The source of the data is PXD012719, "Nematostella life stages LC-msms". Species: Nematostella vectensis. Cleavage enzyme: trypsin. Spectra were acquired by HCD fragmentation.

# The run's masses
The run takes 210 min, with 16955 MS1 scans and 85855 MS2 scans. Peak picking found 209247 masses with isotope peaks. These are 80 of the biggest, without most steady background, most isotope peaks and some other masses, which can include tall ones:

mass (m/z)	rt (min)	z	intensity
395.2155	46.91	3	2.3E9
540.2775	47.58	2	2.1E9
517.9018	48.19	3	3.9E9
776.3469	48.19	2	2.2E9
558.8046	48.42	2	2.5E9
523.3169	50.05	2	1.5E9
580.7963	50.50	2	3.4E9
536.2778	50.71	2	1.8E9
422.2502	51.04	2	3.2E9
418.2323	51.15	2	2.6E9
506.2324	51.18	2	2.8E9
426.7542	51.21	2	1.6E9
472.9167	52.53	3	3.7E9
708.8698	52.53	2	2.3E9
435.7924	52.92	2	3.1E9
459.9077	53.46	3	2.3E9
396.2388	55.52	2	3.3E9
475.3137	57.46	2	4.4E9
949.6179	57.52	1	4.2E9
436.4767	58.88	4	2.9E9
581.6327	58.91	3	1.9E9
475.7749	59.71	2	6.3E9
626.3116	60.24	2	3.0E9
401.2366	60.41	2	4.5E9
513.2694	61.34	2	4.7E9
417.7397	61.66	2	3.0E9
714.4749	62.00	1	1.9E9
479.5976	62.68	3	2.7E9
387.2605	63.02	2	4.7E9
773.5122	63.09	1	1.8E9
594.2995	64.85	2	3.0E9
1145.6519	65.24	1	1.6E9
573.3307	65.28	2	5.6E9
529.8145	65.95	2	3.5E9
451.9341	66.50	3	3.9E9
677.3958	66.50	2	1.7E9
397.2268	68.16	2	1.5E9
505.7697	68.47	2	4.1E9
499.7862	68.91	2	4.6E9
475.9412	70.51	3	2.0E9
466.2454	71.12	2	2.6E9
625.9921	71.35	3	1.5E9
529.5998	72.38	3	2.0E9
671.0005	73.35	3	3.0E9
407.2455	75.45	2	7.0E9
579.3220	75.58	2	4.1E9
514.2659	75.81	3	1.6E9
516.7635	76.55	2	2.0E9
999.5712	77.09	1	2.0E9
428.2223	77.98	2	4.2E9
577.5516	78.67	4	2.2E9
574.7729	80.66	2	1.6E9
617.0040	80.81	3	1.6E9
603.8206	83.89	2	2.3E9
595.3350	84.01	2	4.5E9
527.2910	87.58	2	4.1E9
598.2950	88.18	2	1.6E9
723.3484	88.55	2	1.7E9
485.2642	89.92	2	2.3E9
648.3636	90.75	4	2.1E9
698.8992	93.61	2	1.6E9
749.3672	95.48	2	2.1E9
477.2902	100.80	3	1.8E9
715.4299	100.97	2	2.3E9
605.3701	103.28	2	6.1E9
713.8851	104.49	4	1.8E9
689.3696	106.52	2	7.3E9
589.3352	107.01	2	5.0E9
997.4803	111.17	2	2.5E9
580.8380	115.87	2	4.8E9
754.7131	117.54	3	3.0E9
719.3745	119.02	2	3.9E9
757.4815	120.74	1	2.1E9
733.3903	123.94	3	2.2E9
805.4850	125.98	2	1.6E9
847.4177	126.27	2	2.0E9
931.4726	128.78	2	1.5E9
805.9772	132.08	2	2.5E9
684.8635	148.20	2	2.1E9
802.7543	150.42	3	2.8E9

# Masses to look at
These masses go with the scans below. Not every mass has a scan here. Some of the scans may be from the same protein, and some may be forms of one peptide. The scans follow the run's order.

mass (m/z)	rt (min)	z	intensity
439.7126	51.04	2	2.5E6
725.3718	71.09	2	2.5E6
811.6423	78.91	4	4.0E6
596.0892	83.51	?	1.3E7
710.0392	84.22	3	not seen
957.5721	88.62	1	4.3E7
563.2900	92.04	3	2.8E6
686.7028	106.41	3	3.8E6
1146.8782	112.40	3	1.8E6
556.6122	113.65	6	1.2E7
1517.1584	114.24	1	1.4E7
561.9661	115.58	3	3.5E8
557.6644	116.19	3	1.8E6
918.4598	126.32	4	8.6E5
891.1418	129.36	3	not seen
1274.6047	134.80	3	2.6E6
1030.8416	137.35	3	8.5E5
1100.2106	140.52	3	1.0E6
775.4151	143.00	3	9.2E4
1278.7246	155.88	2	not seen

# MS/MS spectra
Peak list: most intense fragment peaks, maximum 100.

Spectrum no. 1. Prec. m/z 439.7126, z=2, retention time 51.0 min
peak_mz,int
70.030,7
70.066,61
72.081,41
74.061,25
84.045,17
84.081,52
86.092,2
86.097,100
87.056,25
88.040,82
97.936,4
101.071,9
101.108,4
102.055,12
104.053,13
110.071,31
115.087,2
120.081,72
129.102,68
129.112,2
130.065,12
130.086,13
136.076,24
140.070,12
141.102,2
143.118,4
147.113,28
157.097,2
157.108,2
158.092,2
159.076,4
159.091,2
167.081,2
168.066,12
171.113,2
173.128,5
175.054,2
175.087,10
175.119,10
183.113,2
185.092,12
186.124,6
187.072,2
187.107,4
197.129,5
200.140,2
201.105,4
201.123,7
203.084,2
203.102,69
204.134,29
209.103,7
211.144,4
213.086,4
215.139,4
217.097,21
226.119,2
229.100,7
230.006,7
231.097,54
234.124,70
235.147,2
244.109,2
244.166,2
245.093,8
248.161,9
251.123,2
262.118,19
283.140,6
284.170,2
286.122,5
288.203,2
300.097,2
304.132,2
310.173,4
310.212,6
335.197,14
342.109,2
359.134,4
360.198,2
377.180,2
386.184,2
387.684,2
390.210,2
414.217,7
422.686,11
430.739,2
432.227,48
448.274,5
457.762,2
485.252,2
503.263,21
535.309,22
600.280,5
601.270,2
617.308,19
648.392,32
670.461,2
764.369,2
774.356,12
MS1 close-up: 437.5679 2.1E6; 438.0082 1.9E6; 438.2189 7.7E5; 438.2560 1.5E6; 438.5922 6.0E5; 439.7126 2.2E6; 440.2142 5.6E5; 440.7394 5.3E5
Candidate: NFNAPMGK
Chance of being right: 99%
Protein: Succinyl-CoA:3-ketoacid-coenzyme A transferase (NEMVEDRAFT_v1g180278, A7RNT1)
Assigned peaks: {"imm. F": 120.081, "a2": 234.124, "y1-H2O": 129.102, "imm. P": 70.066, "imm. K-NH3": 84.081, "y4": 432.227, "y2": 204.134, "y1": 147.113, "a1": 87.056, "y5": 503.263, "b2": 262.118, "y6": 617.308, "y1-NH3": 130.086, "imm. M": 104.053, "b2-NH3": 245.093, "y4-H2O": 414.217, "y2-H2O": 186.124, "int NAP": 283.140, "y6-NH3": 600.280, "int PMG": 286.122, "y2-NH3": 187.107, "imm. K": 101.108, "b3-NH3": 359.134, "y7": 764.369, "b2-H2O": 244.109}

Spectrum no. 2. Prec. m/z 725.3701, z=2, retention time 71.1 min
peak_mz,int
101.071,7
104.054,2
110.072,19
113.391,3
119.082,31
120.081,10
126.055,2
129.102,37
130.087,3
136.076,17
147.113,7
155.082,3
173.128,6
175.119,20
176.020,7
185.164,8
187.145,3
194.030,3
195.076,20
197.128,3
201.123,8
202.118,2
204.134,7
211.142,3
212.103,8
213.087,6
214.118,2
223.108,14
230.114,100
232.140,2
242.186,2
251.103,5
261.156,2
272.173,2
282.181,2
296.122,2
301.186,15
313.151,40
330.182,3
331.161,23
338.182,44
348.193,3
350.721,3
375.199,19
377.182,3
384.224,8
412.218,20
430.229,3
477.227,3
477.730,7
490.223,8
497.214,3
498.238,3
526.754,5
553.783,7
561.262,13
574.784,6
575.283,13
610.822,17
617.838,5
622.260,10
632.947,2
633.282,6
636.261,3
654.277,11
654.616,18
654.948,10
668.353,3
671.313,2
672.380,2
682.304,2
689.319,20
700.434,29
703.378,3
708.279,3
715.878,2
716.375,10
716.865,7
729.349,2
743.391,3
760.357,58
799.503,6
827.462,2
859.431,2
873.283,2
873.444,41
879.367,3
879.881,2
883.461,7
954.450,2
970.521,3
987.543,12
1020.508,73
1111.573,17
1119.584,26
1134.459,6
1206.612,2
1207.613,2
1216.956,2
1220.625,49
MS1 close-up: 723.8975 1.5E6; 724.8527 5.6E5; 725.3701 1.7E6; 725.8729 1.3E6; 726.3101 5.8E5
Candidate: TQTVFLAQADAER
Chance of being right: 99%
Protein: Band 7 domain-containing protein (NEMVEDRAFT_v1g189130, A7SF43)
Assigned peaks: {"b2": 230.114, "y9": 1020.508, "y7": 760.357, "y11": 1220.625, "y8": 873.444, "b3-H2O": 313.151, "y10": 1119.584, "b3": 331.161, "y6": 689.319, "b4-H2O": 412.218, "y1": 175.119, "y3": 375.199, "y11 2+": 610.822, "y5": 561.262, "imm. F": 120.081, "y4": 490.223, "b2-H2O": 212.103, "int TV": 201.123, "int LAQA": 384.224, "imm. Q": 101.071, "int TV-CO": 173.128, "b2-NH3": 213.087, "b4": 430.229, "int TVF-H2O": 330.182, "int TVF": 348.193, "y6-H2O": 671.313, "a2": 202.118}

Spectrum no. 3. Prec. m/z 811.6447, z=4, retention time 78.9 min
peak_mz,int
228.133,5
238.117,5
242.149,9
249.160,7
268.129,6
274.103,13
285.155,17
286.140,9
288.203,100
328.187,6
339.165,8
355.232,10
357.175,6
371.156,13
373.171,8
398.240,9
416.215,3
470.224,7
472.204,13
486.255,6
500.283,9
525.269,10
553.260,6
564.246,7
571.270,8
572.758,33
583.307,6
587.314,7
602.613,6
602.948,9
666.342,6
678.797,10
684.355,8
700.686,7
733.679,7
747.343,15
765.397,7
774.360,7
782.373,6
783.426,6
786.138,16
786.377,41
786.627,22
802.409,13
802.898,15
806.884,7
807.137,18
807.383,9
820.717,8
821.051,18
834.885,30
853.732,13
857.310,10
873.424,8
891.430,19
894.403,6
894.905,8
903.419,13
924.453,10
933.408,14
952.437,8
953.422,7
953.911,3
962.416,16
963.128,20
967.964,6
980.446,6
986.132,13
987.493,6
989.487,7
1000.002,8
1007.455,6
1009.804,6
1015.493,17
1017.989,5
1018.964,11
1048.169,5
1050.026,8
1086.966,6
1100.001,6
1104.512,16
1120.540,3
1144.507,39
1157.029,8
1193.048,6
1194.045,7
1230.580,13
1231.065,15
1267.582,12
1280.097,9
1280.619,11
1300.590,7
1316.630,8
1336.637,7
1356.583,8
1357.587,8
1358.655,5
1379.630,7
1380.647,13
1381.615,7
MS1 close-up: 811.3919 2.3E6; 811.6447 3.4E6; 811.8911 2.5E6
Candidate: TPSADVLVFDYTKHPSKPDPNGEC(cam)SPDLR isolated at M+1
Chance of being right: 99%
Protein: Histone-binding protein RBBP4-like N-terminal domain-containing protein (NEMVEDRAFT_v1g165676, A7S2K4)
Assigned peaks: {"y2": 288.203, "y10": 1144.507, "y10 2+": 572.758, "y15 2+": 834.885, "y23 3+": 891.430, "y21 3+ isotope": 821.051, "precursor-NH3 4+": 807.137, "y5-H2O 2+": 285.155, "y27 3+": 1015.493, "y6": 747.343, "y8": 933.408, "y22 3+": 853.732, "b5": 472.204, "int PSAD": 371.156, "y16 2+": 903.419, "int SAD": 274.103, "int PSKPD": 525.269, "y24 3+": 924.453, "y12 2+": 678.797, "precursor-NH3 4+ isotope": 807.383, "y4": 500.283, "b3": 286.140, "y16 3+ isotope": 602.948, "y22 2+": 1280.097, "b4-H2O": 339.165, "b19 2+": 1050.026, "b6": 571.270, "b7": 684.355, "y12 isotope": 1357.587, "int SADV": 373.171, "y20 2+": 1157.029, "y21 3+": 820.717, "y12": 1356.583, "y16-NH3 2+": 894.905, "precursor-H2O 4+": 806.884, "y23 2+": 1336.637, "y5": 587.314, "int PSADV": 470.224, "y10-NH3 2+": 564.246, "int PSADVL": 583.307, "y16 3+": 602.613, "b3-H2O": 268.129, "b8": 783.426, "int DVL": 328.187, "b4": 357.175, "b7-H2O": 666.342, "b6-H2O": 553.260, "y16-H2O 2+": 894.403, "y18 2+": 1017.989}

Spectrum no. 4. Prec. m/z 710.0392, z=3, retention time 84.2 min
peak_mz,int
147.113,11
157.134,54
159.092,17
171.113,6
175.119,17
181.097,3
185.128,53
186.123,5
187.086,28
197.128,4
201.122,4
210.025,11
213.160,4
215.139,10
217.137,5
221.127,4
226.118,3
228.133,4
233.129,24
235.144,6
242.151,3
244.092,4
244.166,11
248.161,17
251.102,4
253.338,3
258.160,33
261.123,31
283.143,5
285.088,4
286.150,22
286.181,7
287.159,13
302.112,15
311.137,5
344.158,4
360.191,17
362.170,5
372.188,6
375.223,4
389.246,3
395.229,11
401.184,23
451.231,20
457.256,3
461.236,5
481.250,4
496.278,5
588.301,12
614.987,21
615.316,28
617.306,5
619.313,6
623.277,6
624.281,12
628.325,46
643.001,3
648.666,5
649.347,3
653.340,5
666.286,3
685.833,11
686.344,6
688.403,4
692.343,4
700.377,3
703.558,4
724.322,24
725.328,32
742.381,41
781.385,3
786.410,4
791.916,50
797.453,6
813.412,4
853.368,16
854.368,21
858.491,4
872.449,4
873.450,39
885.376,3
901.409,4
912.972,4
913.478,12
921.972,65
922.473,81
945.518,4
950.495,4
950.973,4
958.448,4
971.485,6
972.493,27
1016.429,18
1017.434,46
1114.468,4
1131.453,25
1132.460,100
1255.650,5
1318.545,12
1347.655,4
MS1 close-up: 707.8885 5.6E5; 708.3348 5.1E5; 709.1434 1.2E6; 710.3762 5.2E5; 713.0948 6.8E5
Candidate: AITPYVIDQRPNTYTFTK
Chance of being right: 99%
Protein: Fatty acyl-CoA reductase (NEMVEDRAFT_v1g232979, A7SBJ0)
Assigned peaks: {"y15 2+ isotope": 922.473, "y15 2+": 921.972, "a2": 157.134, "b2": 185.128, "y13 2+": 791.916, "y10 2+": 628.325, "y12 2+": 742.381, "y14 2+": 873.450, "y15 3+ isotope": 615.316, "y16 2+": 972.493, "y15 3+": 614.987, "int PYV": 360.191, "y2": 248.161, "int PYVID": 588.301, "y11 2+": 685.833, "y1": 147.113, "y3": 395.229, "y8": 971.485, "y6-NH3 2+": 372.188, "y16 3+": 648.666, "y10": 1255.650, "int TPYV": 461.236, "int TPY": 362.170, "y4": 496.278, "y15-H2O 2+": 912.972, "int TPY-H2O": 344.158}
Likely co-fragmented peptide: VWDYETGDFER/2 at m/z 708.80, with y1 175.119, b3 401.184, y3 451.231, y5 623.277, y6 724.322, y7 853.368, y8 1016.429, y9 1131.453

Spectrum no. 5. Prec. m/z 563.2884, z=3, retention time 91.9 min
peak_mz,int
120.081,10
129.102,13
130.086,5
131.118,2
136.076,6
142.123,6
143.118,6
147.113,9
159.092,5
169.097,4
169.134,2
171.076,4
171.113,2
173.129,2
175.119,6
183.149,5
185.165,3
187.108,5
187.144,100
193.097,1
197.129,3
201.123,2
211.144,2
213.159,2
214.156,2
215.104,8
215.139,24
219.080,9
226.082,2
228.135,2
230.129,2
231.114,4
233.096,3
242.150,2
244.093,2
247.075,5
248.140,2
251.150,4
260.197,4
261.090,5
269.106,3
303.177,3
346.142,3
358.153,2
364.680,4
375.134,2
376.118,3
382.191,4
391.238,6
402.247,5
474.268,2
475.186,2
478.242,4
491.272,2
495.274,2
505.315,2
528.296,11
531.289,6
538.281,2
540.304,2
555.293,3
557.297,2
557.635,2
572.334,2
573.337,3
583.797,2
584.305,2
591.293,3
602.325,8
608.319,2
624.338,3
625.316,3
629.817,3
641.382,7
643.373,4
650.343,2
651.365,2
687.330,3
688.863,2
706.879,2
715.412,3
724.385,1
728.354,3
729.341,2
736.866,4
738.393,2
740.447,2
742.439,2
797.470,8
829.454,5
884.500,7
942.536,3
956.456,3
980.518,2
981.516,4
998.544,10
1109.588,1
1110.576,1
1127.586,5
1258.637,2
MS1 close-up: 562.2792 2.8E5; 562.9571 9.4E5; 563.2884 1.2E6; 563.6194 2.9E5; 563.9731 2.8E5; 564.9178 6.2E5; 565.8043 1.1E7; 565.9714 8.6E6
Candidate: TIVDMENSGVIHMLK isolated at M+1
Chance of being right: 99%
Protein: Cullin family profile domain-containing protein (NEMVEDRAFT_v1g191273, A7SM65)
Assigned peaks: {"a2": 187.144, "b2": 215.139, "y1-H2O": 129.102, "y4": 528.296, "y9": 998.544, "y1": 147.113, "int DM-CO": 219.080, "int VD": 215.104, "y7": 797.470, "y5": 641.382, "y8": 884.500, "y3": 391.238, "int ME": 261.090, "y1-NH3": 130.086, "y10": 1127.586, "int VD-CO": 187.108, "int DM": 247.075, "y2": 260.197, "int IHM": 382.191, "int IH": 251.150, "y13 2+": 736.866, "y9-NH3": 981.516, "y11 2+": 629.817, "int HM": 269.106, "int DME": 376.118, "y12 2+": 687.330, "int IV-CO": 185.165, "b2-H2O": 197.129, "int VDM": 346.142, "int ME-CO": 233.096, "y10-H2O 2+": 555.293, "y13-NH3 2+": 728.354, "int EN": 244.093, "y6": 740.447, "int EN-H2O": 226.082, "int VDME": 475.186, "y11": 1258.637, "int IV": 213.159, "int MEN": 375.134, "int IHML": 495.274}

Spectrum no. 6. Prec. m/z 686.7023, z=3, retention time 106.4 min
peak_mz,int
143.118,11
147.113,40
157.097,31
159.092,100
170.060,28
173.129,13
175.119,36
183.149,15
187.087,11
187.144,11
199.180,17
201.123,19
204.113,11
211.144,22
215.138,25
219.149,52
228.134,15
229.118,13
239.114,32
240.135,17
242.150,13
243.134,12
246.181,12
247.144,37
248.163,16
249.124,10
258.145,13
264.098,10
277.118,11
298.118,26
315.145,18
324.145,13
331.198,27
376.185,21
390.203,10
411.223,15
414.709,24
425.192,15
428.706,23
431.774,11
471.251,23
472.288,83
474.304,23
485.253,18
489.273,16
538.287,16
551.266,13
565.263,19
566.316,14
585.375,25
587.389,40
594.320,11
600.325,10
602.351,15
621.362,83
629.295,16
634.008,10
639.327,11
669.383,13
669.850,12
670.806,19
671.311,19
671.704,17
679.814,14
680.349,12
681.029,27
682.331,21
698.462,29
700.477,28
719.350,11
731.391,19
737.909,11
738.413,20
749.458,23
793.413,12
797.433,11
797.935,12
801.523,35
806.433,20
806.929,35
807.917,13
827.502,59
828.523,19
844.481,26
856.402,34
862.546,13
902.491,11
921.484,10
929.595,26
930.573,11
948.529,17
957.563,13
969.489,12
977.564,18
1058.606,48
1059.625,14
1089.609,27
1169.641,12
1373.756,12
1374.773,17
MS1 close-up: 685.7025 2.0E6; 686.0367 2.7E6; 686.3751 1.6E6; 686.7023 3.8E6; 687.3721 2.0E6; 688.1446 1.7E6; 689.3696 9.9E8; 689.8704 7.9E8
Candidate: YGNIRDHLC(cam)QTLLSLVR
Chance of being right: 99%
Protein: Cullin family profile domain-containing protein (NEMVEDRAFT_v1g191273, A7SM65)
Assigned peaks: {"y5": 587.389, "y1": 175.119, "y7": 801.523, "b7": 856.402, "y6": 700.477, "precursor-NH3 3+": 681.029, "y9": 1089.609, "b7 2+": 428.706, "y4": 474.304, "b11-NH3 2+": 671.311, "b9 2+": 565.263, "b11-H2O 2+": 670.806, "b8 2+": 485.253, "b10 2+": 629.295, "b11 2+": 679.814, "y13-NH3 2+ isotope": 797.935, "b8": 969.489, "b6": 719.350, "y13-NH3 2+": 797.433}

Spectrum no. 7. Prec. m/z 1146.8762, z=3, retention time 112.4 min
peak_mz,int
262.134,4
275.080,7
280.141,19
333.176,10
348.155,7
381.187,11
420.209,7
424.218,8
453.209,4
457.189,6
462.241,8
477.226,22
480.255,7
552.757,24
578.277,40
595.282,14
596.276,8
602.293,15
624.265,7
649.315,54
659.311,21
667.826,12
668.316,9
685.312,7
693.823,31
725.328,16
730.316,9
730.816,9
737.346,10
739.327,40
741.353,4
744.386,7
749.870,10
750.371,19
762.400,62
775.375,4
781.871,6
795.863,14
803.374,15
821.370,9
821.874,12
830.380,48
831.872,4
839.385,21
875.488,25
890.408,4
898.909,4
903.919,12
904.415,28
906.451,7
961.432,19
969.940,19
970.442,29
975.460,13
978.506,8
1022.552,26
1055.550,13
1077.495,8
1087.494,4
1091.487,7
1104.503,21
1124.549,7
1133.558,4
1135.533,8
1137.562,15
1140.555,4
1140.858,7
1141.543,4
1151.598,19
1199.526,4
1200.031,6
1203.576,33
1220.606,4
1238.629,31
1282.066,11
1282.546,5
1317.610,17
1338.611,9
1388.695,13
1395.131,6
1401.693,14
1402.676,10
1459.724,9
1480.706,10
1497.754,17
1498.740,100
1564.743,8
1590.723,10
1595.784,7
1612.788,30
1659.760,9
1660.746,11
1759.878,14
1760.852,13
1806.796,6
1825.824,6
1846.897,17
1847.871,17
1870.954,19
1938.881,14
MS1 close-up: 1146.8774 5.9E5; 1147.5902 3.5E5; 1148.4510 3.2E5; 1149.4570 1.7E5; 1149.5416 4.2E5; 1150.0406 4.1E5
Candidate: AAHTVDAHTAEVNC(cam)LSFNPYSEFILATGSADK isolated at M+2
Chance of being right: 98%
Protein: Histone-binding protein RBBP4-like N-terminal domain-containing protein (NEMVEDRAFT_v1g165676, A7S2K4)
Assigned peaks: {"y14": 1498.740, "y8": 762.400, "y7": 649.315, "b16-H2O 2+": 830.380, "b14 2+": 739.327, "y6": 578.277, "b12": 1203.576, "y12": 1238.629, "y15": 1612.788, "b18 2+ isotope": 970.442, "b9": 904.415, "y10": 1022.552, "y9": 875.488, "b11 2+": 552.757, "y5": 477.226, "b16 2+": 839.385, "b13 2+": 659.311, "b11": 1104.503, "b3": 280.141, "y11": 1151.598, "b18 2+": 969.940, "b18-NH3 2+": 961.432, "y14 2+ isotope": 750.371, "y17": 1846.897, "b13": 1317.610, "b12 2+": 602.293, "b8": 803.374, "y16": 1759.878, "y13": 1401.693, "b15 2+": 795.863, "b18": 1938.881, "b6": 595.282, "b10": 975.460, "b17-H2O 2+": 903.919, "b4": 381.187, "b16-NH3": 1660.746, "b27 2+": 1480.706, "y3": 333.176, "b15": 1590.723, "y14 2+": 749.870, "int PYSEFI": 737.346, "b16-H2O": 1659.760, "b14-NH3 2+": 730.816, "b14-H2O 2+": 730.316, "b5-H2O": 462.241, "int NC(cam)": 275.080, "b20-NH3 2+": 1091.487, "b5": 480.255, "y8-H2O": 744.386, "y4": 420.209, "int PYSEF": 624.265, "int PYS": 348.155, "y15-NH3": 1595.784, "b22-NH3 2+ isotope": 1200.031, "b17-H2O": 1806.796, "y12-H2O": 1220.606, "b22-NH3 2+": 1199.526, "y14-NH3 2+": 741.353, "int HTVD": 453.209, "b3-H2O": 262.134}

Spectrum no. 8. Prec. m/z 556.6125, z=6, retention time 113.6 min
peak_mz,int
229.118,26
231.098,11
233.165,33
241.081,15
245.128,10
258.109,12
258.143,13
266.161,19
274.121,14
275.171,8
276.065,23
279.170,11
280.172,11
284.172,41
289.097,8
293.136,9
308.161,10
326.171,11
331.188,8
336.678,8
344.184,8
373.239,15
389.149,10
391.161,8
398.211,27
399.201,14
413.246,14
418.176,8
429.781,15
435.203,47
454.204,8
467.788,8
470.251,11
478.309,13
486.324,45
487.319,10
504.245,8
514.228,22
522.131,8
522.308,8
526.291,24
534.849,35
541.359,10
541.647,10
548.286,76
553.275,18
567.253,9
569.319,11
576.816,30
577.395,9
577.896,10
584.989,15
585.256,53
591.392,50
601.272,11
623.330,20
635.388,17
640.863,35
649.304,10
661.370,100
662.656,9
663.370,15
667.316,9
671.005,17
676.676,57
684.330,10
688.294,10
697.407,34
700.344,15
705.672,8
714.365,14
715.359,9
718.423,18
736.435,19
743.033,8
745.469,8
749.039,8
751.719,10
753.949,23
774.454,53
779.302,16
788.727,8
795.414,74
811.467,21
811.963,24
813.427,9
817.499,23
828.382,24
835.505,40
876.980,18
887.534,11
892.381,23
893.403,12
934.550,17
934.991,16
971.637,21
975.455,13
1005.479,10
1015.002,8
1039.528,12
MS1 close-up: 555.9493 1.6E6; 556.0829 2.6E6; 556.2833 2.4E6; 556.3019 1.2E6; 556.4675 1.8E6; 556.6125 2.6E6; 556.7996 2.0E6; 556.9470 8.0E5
Candidate: IFTGHSAVVEDVSWHLLHESLFGSVADDHK isolated at M+2
Chance of being right: 90%
Protein: Histone-binding protein RBBP4-like N-terminal domain-containing protein (NEMVEDRAFT_v1g165676, A7S2K4)
Assigned peaks: {"b8-H2O": 795.414, "y5": 585.256, "y2": 284.172, "a2": 233.165, "b8-H2O 2+": 398.211, "y8": 828.382, "y4": 514.228, "y2-H2O": 266.161, "precursor-H2O 6+": 553.275, "b7": 714.365, "y3": 399.201, "y9": 975.455, "int SAV": 258.143, "y18 2+": 1039.528, "y6": 684.330, "y6-NH3": 667.316, "b8": 813.427, "y5 2+": 293.136, "y5-H2O": 567.253, "b18 2+": 1015.002, "b20 3+": 749.039}

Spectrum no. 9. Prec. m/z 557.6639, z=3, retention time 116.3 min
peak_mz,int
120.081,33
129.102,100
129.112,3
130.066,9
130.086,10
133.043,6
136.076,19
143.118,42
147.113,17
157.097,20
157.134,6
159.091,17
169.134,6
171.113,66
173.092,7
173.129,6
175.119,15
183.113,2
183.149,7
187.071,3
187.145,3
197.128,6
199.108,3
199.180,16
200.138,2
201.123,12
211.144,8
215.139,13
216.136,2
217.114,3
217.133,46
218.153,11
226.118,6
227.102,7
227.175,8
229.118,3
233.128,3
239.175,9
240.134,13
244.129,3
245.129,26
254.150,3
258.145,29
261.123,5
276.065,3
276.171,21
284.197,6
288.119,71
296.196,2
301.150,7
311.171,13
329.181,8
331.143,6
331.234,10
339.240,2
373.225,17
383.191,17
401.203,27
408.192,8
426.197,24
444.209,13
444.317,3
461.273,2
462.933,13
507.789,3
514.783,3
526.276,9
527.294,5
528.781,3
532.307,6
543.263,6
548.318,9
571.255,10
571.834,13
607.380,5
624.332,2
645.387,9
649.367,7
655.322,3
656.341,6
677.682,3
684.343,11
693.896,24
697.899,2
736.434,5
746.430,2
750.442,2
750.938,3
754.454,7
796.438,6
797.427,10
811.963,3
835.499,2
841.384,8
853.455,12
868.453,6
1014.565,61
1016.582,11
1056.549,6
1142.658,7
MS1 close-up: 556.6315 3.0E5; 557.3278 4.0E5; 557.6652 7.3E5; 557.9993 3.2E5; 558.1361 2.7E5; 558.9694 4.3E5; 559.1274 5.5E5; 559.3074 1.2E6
Candidate: VALPFKPYFYILAK isolated at M+1
Chance of being right: 99%
Protein: DNA polymerase epsilon catalytic subunit (NEMVEDRAFT_v1g119951, A7SIT9)
Assigned peaks: {"y1-H2O": 129.102, "b2": 171.113, "y8": 1014.565, "a2": 143.118, "imm. F": 120.081, "y11 2+": 693.896, "imm. Y": 136.076, "y1": 147.113, "int PFK": 373.225, "y11 3+": 462.933, "y9 2+": 571.834, "y2-NH3": 201.123, "int PYFYI": 684.343, "y2": 218.153, "int PYFYIL": 797.427, "int PYFY": 571.255, "y1-NH3": 130.086, "y3": 331.234, "int PYF": 408.192, "y9": 1142.658, "y6": 754.454, "b3": 284.197, "b9 2+": 532.307, "y5": 607.380, "b7-NH3": 736.434, "y12 2+ isotope": 750.938, "y4": 444.317, "y8 2+": 507.789, "y12 2+": 750.442, "int YILA": 461.273, "y2-H2O": 200.138}

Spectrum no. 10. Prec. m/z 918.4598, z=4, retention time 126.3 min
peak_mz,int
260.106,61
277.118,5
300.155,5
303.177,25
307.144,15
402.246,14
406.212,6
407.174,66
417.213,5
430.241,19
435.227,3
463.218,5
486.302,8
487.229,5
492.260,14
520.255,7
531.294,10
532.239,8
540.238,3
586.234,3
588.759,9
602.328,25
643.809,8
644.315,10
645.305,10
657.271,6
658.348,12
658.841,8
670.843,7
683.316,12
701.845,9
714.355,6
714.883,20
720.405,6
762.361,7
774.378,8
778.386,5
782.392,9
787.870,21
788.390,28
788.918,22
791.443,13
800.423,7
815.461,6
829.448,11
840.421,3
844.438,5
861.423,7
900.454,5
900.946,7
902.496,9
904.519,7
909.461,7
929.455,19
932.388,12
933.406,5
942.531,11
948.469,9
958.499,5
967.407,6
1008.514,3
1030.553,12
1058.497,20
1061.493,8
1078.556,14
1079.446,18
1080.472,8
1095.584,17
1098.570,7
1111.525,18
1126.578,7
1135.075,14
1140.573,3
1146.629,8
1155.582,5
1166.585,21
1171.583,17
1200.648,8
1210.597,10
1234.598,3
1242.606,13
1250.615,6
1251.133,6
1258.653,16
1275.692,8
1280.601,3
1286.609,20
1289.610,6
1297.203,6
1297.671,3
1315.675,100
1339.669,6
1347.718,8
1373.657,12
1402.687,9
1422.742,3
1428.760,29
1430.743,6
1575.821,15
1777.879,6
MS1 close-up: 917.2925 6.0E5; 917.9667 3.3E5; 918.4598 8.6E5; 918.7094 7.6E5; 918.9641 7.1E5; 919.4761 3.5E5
Candidate: SSNKDPSSEFPILPGSHLPLNNPALEFVNYVC(cam)K
Chance of being right: 99%
Protein: DNA polymerase epsilon catalytic subunit (NEMVEDRAFT_v1g119951, A7SIT9)
Assigned peaks: {"b22 2+": 1166.585, "y8": 1058.497, "y7": 929.455, "b10": 1079.446, "y9": 1171.583, "y2": 307.144, "int PGSHL": 492.260, "y20 2+": 1135.075, "y10": 1242.606, "y5": 683.316, "b9": 932.388, "b12 2+": 645.305, "y6": 782.392, "b13": 1402.687, "b11 2+": 588.759, "b13 2+": 701.845, "b5": 532.239, "y20-NH3 2+": 1126.578, "b12": 1289.610, "y11": 1339.669, "y3": 406.212, "b24 2+": 1250.615, "y15": 1777.879, "b4": 417.213, "b10 2+": 540.238}

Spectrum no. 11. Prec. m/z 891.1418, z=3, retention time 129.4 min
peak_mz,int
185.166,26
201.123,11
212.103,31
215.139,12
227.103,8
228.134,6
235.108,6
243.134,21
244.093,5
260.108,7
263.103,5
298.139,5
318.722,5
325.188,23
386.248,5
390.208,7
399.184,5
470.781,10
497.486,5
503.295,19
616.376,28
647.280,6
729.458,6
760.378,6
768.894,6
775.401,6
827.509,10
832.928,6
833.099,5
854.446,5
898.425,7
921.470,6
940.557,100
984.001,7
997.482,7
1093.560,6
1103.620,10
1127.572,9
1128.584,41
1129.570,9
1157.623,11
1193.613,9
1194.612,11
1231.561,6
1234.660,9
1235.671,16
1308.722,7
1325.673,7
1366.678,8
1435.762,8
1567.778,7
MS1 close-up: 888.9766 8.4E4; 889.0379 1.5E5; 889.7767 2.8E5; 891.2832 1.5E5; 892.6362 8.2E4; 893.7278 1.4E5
Candidate: LENPLIYHLDVGAMYPNIILTNR isolated at M+2
Chance of being right: 80%
Close rivals: LEN(deam)PLIYHLDVGAMYPNIILTNR isolated at M+1 (10%)
Deamidation and a 13C precursor both add about 1 Da.
Protein: DNA polymerase epsilon catalytic subunit (NEMVEDRAFT_v1g119951, A7SIT9)
Assigned peaks, assuming the first: {"y8": 940.557, "y5": 616.376, "int NPL": 325.188, "b2": 243.134, "y4": 503.295, "y10 isotope": 1235.671, "a2": 215.139, "y8 2+": 470.781, "y9": 1103.620, "y10": 1234.660, "b13": 1435.762, "int GAM": 260.108, "y3": 390.208, "y6": 729.458, "int VGA": 228.134}

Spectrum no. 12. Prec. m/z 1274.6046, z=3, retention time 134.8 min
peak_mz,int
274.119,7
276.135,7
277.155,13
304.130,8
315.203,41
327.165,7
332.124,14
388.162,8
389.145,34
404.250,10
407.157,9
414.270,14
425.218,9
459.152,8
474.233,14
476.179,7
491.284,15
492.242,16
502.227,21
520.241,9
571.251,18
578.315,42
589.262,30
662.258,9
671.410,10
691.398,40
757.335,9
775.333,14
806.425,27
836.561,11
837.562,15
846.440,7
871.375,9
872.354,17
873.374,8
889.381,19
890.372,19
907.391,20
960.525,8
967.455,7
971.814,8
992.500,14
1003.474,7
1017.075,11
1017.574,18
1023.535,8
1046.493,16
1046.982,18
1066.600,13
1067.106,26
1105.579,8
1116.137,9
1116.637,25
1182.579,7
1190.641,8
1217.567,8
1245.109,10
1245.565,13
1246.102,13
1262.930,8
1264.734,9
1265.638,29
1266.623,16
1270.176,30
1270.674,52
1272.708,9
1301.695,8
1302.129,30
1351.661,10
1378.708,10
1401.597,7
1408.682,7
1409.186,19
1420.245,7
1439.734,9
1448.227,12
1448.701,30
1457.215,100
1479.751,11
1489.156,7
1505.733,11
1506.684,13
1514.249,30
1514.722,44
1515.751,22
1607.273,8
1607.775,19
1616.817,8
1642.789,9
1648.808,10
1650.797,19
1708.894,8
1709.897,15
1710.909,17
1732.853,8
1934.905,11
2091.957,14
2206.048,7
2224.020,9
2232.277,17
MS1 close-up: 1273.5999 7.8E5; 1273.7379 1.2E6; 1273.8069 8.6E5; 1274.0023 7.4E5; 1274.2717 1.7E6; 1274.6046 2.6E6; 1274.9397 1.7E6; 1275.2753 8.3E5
Candidate: EGYGLSWNPNVNGNLLSASDDHTIC(cam)LWDISSGISK isolated at M+2
Chance of being right: 99%
Protein: Histone-binding protein RBBP4-like N-terminal domain-containing protein (NEMVEDRAFT_v1g165676, A7S2K4)
Assigned peaks: {"y27 2+": 1457.215, "y6": 578.315, "y7": 691.398, "b4-H2O": 389.145, "b6-H2O": 589.262, "y27-NH3 2+": 1448.701, "y28 2+": 1514.249, "y24 2+": 1302.129, "y11": 1265.638, "y8": 806.425, "b5-H2O": 502.227, "b8": 907.391, "y26 2+ isotope": 1409.186, "y29 2+ isotope": 1607.775, "b8-H2O": 889.381, "y30 2+": 1650.797, "b8-NH3": 890.372, "y19 2+": 1046.493, "y5": 491.284, "y19": 2091.957, "b3-H2O": 332.124, "b7-H2O": 775.333, "y9": 992.500, "y27-H2O 2+": 1448.227, "y28-NH3 2+": 1505.733, "y13": 1479.751, "y12": 1378.708, "y23 2+": 1245.109, "y4": 404.250, "y25 2+": 1351.661, "b4": 407.157, "int NPNV": 425.218, "b5": 520.241, "y29 2+": 1607.273, "y10": 1105.579, "y14": 1616.817, "b11": 1217.567, "int SWN": 388.162, "int SW": 274.119, "y26 2+": 1408.682, "y17 2+": 967.455}

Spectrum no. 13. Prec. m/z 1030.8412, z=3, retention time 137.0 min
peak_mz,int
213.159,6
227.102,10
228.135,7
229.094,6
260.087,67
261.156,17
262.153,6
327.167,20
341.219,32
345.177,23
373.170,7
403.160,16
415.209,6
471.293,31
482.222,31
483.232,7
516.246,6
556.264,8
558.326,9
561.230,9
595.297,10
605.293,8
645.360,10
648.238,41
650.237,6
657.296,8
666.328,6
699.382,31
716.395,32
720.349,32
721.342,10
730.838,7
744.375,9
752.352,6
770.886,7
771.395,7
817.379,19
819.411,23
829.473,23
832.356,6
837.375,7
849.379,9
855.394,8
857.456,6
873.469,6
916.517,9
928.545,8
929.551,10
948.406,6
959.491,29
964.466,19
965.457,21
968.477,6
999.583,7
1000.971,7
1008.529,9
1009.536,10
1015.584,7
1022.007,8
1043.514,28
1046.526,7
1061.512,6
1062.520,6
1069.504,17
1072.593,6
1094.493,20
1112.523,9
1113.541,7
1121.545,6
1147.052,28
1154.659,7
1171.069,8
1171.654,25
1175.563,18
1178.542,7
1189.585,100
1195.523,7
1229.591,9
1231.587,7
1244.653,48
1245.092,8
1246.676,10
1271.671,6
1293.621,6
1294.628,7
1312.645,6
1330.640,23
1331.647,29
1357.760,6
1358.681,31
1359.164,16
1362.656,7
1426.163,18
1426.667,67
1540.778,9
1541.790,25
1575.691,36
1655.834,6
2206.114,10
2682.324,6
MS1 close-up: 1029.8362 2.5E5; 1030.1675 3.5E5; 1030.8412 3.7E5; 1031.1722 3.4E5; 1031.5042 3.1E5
Candidate: SDGIPVYNC(cam)GTGVLNPITWGEISEIMHK isolated at M+3
Chance of being right: 85%
Protein: Fatty acyl-CoA reductase (NEMVEDRAFT_v1g232979, A7SBJ0)
Assigned peaks: {"b3": 260.087, "y11 isotope": 1331.647, "y9": 1043.514, "y13 isotope": 1541.790, "y11": 1330.640, "a4": 345.177, "y14-NH3 2+": 819.411, "y6": 744.375, "y13": 1540.778, "y10": 1229.591, "y13 2+ isotope": 771.395, "b4": 373.170, "y13 2+": 770.886, "y7": 857.456, "y20 2+": 1121.545, "y3": 415.209, "y11-H2O": 1312.645, "y8-H2O": 968.477}

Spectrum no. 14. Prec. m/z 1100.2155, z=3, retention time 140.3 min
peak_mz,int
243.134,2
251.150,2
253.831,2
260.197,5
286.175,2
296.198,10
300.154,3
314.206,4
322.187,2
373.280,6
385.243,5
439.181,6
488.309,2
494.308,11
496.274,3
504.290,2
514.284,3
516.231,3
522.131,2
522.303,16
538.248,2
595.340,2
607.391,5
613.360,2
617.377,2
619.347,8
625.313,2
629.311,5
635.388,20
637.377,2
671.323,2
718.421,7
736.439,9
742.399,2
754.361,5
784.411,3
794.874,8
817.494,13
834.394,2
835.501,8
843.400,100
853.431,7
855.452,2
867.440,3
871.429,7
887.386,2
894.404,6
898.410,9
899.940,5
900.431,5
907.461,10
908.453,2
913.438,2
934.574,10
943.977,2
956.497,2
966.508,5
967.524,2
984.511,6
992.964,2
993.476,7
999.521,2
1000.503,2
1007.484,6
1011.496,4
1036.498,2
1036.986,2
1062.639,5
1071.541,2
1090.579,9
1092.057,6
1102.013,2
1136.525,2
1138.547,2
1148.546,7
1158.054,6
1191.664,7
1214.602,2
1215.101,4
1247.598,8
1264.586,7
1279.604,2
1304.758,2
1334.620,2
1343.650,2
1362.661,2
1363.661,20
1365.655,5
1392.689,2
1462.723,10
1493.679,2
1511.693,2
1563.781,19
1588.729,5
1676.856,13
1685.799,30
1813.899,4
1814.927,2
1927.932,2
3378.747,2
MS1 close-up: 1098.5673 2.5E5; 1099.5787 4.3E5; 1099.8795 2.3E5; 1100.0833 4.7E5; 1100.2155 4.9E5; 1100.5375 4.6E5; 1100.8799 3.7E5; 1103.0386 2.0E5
Candidate: VTIAEVEEIIESGEIPPEDVHLSC(cam)VYVDR isolated at M+1
Chance of being right: 99%
Protein: Succinyl-CoA:3-ketoacid-coenzyme A transferase (NEMVEDRAFT_v1g180278, A7RNT1)
Assigned peaks: {"y14 2+": 843.400, "y14": 1685.799, "y11 isotope": 1363.661, "b3-H2O": 296.198, "y7": 898.410, "y10": 1247.598, "y13 2+": 794.874, "b8": 871.429, "y8-H2O": 993.476, "y9": 1148.546, "b8-H2O": 853.431, "b9": 984.511, "int PPED": 439.181, "y15 2+": 899.940, "b4": 385.243, "y13": 1588.729, "b9-H2O": 966.508, "b3": 314.206, "y8": 1011.496, "b5-H2O": 496.274, "int AEV": 300.154, "b5": 514.284, "int HL": 251.150, "b7": 742.399, "y16": 1927.932, "b6": 613.360, "b6-H2O": 595.340, "y18 2+": 1036.498, "y17 2+": 992.964, "y11": 1362.661, "y23-NH3 2+": 1334.620, "int TIA": 286.175, "y14-H2O 2+": 834.394, "int PPEDV": 538.248, "y24 2+": 1392.689, "int EI": 243.134}

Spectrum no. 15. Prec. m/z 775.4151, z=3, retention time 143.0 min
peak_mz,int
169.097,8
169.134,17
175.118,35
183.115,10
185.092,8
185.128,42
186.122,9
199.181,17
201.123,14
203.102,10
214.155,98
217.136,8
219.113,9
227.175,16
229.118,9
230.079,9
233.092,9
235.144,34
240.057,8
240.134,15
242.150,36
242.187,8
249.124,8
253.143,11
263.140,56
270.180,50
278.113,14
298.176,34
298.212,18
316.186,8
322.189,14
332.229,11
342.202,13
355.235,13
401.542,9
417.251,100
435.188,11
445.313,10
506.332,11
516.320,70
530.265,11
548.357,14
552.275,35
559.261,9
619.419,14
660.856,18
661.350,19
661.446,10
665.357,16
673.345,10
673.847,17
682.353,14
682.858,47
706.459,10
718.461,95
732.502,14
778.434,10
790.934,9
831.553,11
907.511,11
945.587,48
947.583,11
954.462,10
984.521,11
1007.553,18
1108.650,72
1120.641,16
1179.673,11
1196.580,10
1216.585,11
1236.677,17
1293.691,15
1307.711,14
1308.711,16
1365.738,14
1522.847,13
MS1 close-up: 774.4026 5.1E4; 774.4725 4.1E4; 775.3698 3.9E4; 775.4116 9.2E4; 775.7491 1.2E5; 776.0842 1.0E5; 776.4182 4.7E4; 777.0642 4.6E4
Candidate: VYVQQNGVDNVYNLGLILFR
Chance of being right: 90%
Protein: Cullin family profile domain-containing protein (NEMVEDRAFT_v1g191273, A7SM65)
Assigned peaks: {"y6": 718.461, "y9": 1108.650, "b2": 263.140, "y8": 945.587, "y1": 175.118, "a2": 235.144, "y2": 322.189, "y4": 548.357, "b11": 1216.585, "y7": 831.553, "y5": 661.446}

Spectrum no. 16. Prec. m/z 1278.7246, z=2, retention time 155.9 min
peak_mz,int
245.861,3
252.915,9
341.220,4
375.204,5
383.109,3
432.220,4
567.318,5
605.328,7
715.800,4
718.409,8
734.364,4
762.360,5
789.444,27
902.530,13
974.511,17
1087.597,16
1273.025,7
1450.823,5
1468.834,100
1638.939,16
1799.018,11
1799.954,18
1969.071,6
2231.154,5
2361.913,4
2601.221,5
Candidate: LLVGGFGLC(cam)GIPENLIIALNTSGVK isolated at M+1
Chance of being right: 90%
Protein: Succinyl-CoA:3-ketoacid-coenzyme A transferase (NEMVEDRAFT_v1g180278, A7RNT1)
Assigned peaks: {"y14": 1468.834, "y8": 789.444, "b10": 974.511, "b11": 1087.597, "y16": 1638.939, "y9": 902.530, "y7": 718.409, "y6": 605.328, "y19": 1969.071, "y14-H2O": 1450.823, "int GFGL": 375.204, "int NLI": 341.220}

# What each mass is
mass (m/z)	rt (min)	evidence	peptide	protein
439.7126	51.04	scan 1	NFNAPMGK	Succinyl-CoA:3-ketoacid-coenzyme A transferase (A7RNT1)
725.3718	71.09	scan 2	TQTVFLAQADAER	Band 7 domain-containing protein (A7SF43)
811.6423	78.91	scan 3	TPSADVLVFDYTKHPSKPDPNGEC(cam)SPDLR isolated at M+1	Histone-binding protein RBBP4-like N-terminal domain-containing protein (A7S2K4)
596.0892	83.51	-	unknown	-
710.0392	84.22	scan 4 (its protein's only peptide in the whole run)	AITPYVIDQRPNTYTFTK	Fatty acyl-CoA reductase (A7SBJ0) (rests on one peptide)
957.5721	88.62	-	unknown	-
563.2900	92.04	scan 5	TIVDMENSGVIHMLK isolated at M+1	Cullin family profile domain-containing protein (A7SM65)
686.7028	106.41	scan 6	YGNIRDHLC(cam)QTLLSLVR	Cullin family profile domain-containing protein (A7SM65)
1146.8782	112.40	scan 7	AAHTVDAHTAEVNC(cam)LSFNPYSEFILATGSADK isolated at M+2	Histone-binding protein RBBP4-like N-terminal domain-containing protein (A7S2K4)
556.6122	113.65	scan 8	IFTGHSAVVEDVSWHLLHESLFGSVADDHK isolated at M+2	Histone-binding protein RBBP4-like N-terminal domain-containing protein (A7S2K4)
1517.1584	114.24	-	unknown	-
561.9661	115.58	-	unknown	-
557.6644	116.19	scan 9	VALPFKPYFYILAK isolated at M+1	DNA polymerase epsilon catalytic subunit (A7SIT9)
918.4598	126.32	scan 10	SSNKDPSSEFPILPGSHLPLNNPALEFVNYVC(cam)K	DNA polymerase epsilon catalytic subunit (A7SIT9)
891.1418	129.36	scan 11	LENPLIYHLDVGAMYPNIILTNR isolated at M+2 (uncertain)	DNA polymerase epsilon catalytic subunit (A7SIT9)
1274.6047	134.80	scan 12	EGYGLSWNPNVNGNLLSASDDHTIC(cam)LWDISSGISK isolated at M+2	Histone-binding protein RBBP4-like N-terminal domain-containing protein (A7S2K4)
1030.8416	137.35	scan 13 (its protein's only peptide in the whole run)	SDGIPVYNC(cam)GTGVLNPITWGEISEIMHK isolated at M+3	Fatty acyl-CoA reductase (A7SBJ0) (rests on one peptide)
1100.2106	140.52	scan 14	VTIAEVEEIIESGEIPPEDVHLSC(cam)VYVDR isolated at M+1	Succinyl-CoA:3-ketoacid-coenzyme A transferase (A7RNT1)
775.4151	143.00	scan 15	VYVQQNGVDNVYNLGLILFR	Cullin family profile domain-containing protein (A7SM65)
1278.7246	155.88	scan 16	LLVGGFGLC(cam)GIPENLIIALNTSGVK isolated at M+1	Succinyl-CoA:3-ketoacid-coenzyme A transferase (A7RNT1)

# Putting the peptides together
- Scans 1, 14 and 16: 3 peptides of Succinyl-CoA:3-ketoacid-coenzyme A transferase (NEMVEDRAFT_v1g180278, A7RNT1). These scans cover residues 59-83, 229-236 and 240-268 of its 523 residues.
- Scans 3, 7, 8 and 12: 4 peptides of Histone-binding protein RBBP4-like N-terminal domain-containing protein (NEMVEDRAFT_v1g165676, A7S2K4). These scans cover residues 129-157, 164-198, 208-237 and 251-282 of its 413 residues.
- Scans 4 and 13: 2 peptides of Fatty acyl-CoA reductase (NEMVEDRAFT_v1g232979, A7SBJ0). These scans cover residues 194-211 and 300-327 of its 517 residues.
- Scans 5, 6 and 15: 3 peptides of Cullin family profile domain-containing protein (NEMVEDRAFT_v1g191273, A7SM65). These scans cover residues 66-85, 91-107 and 212-226 of its 694 residues.
- Scans 9, 10 and 11: 3 peptides of DNA polymerase epsilon catalytic subunit (NEMVEDRAFT_v1g119951, A7SIT9). These scans cover residues 67-80, 583-605 and 2041-2073 of its 2250 residues.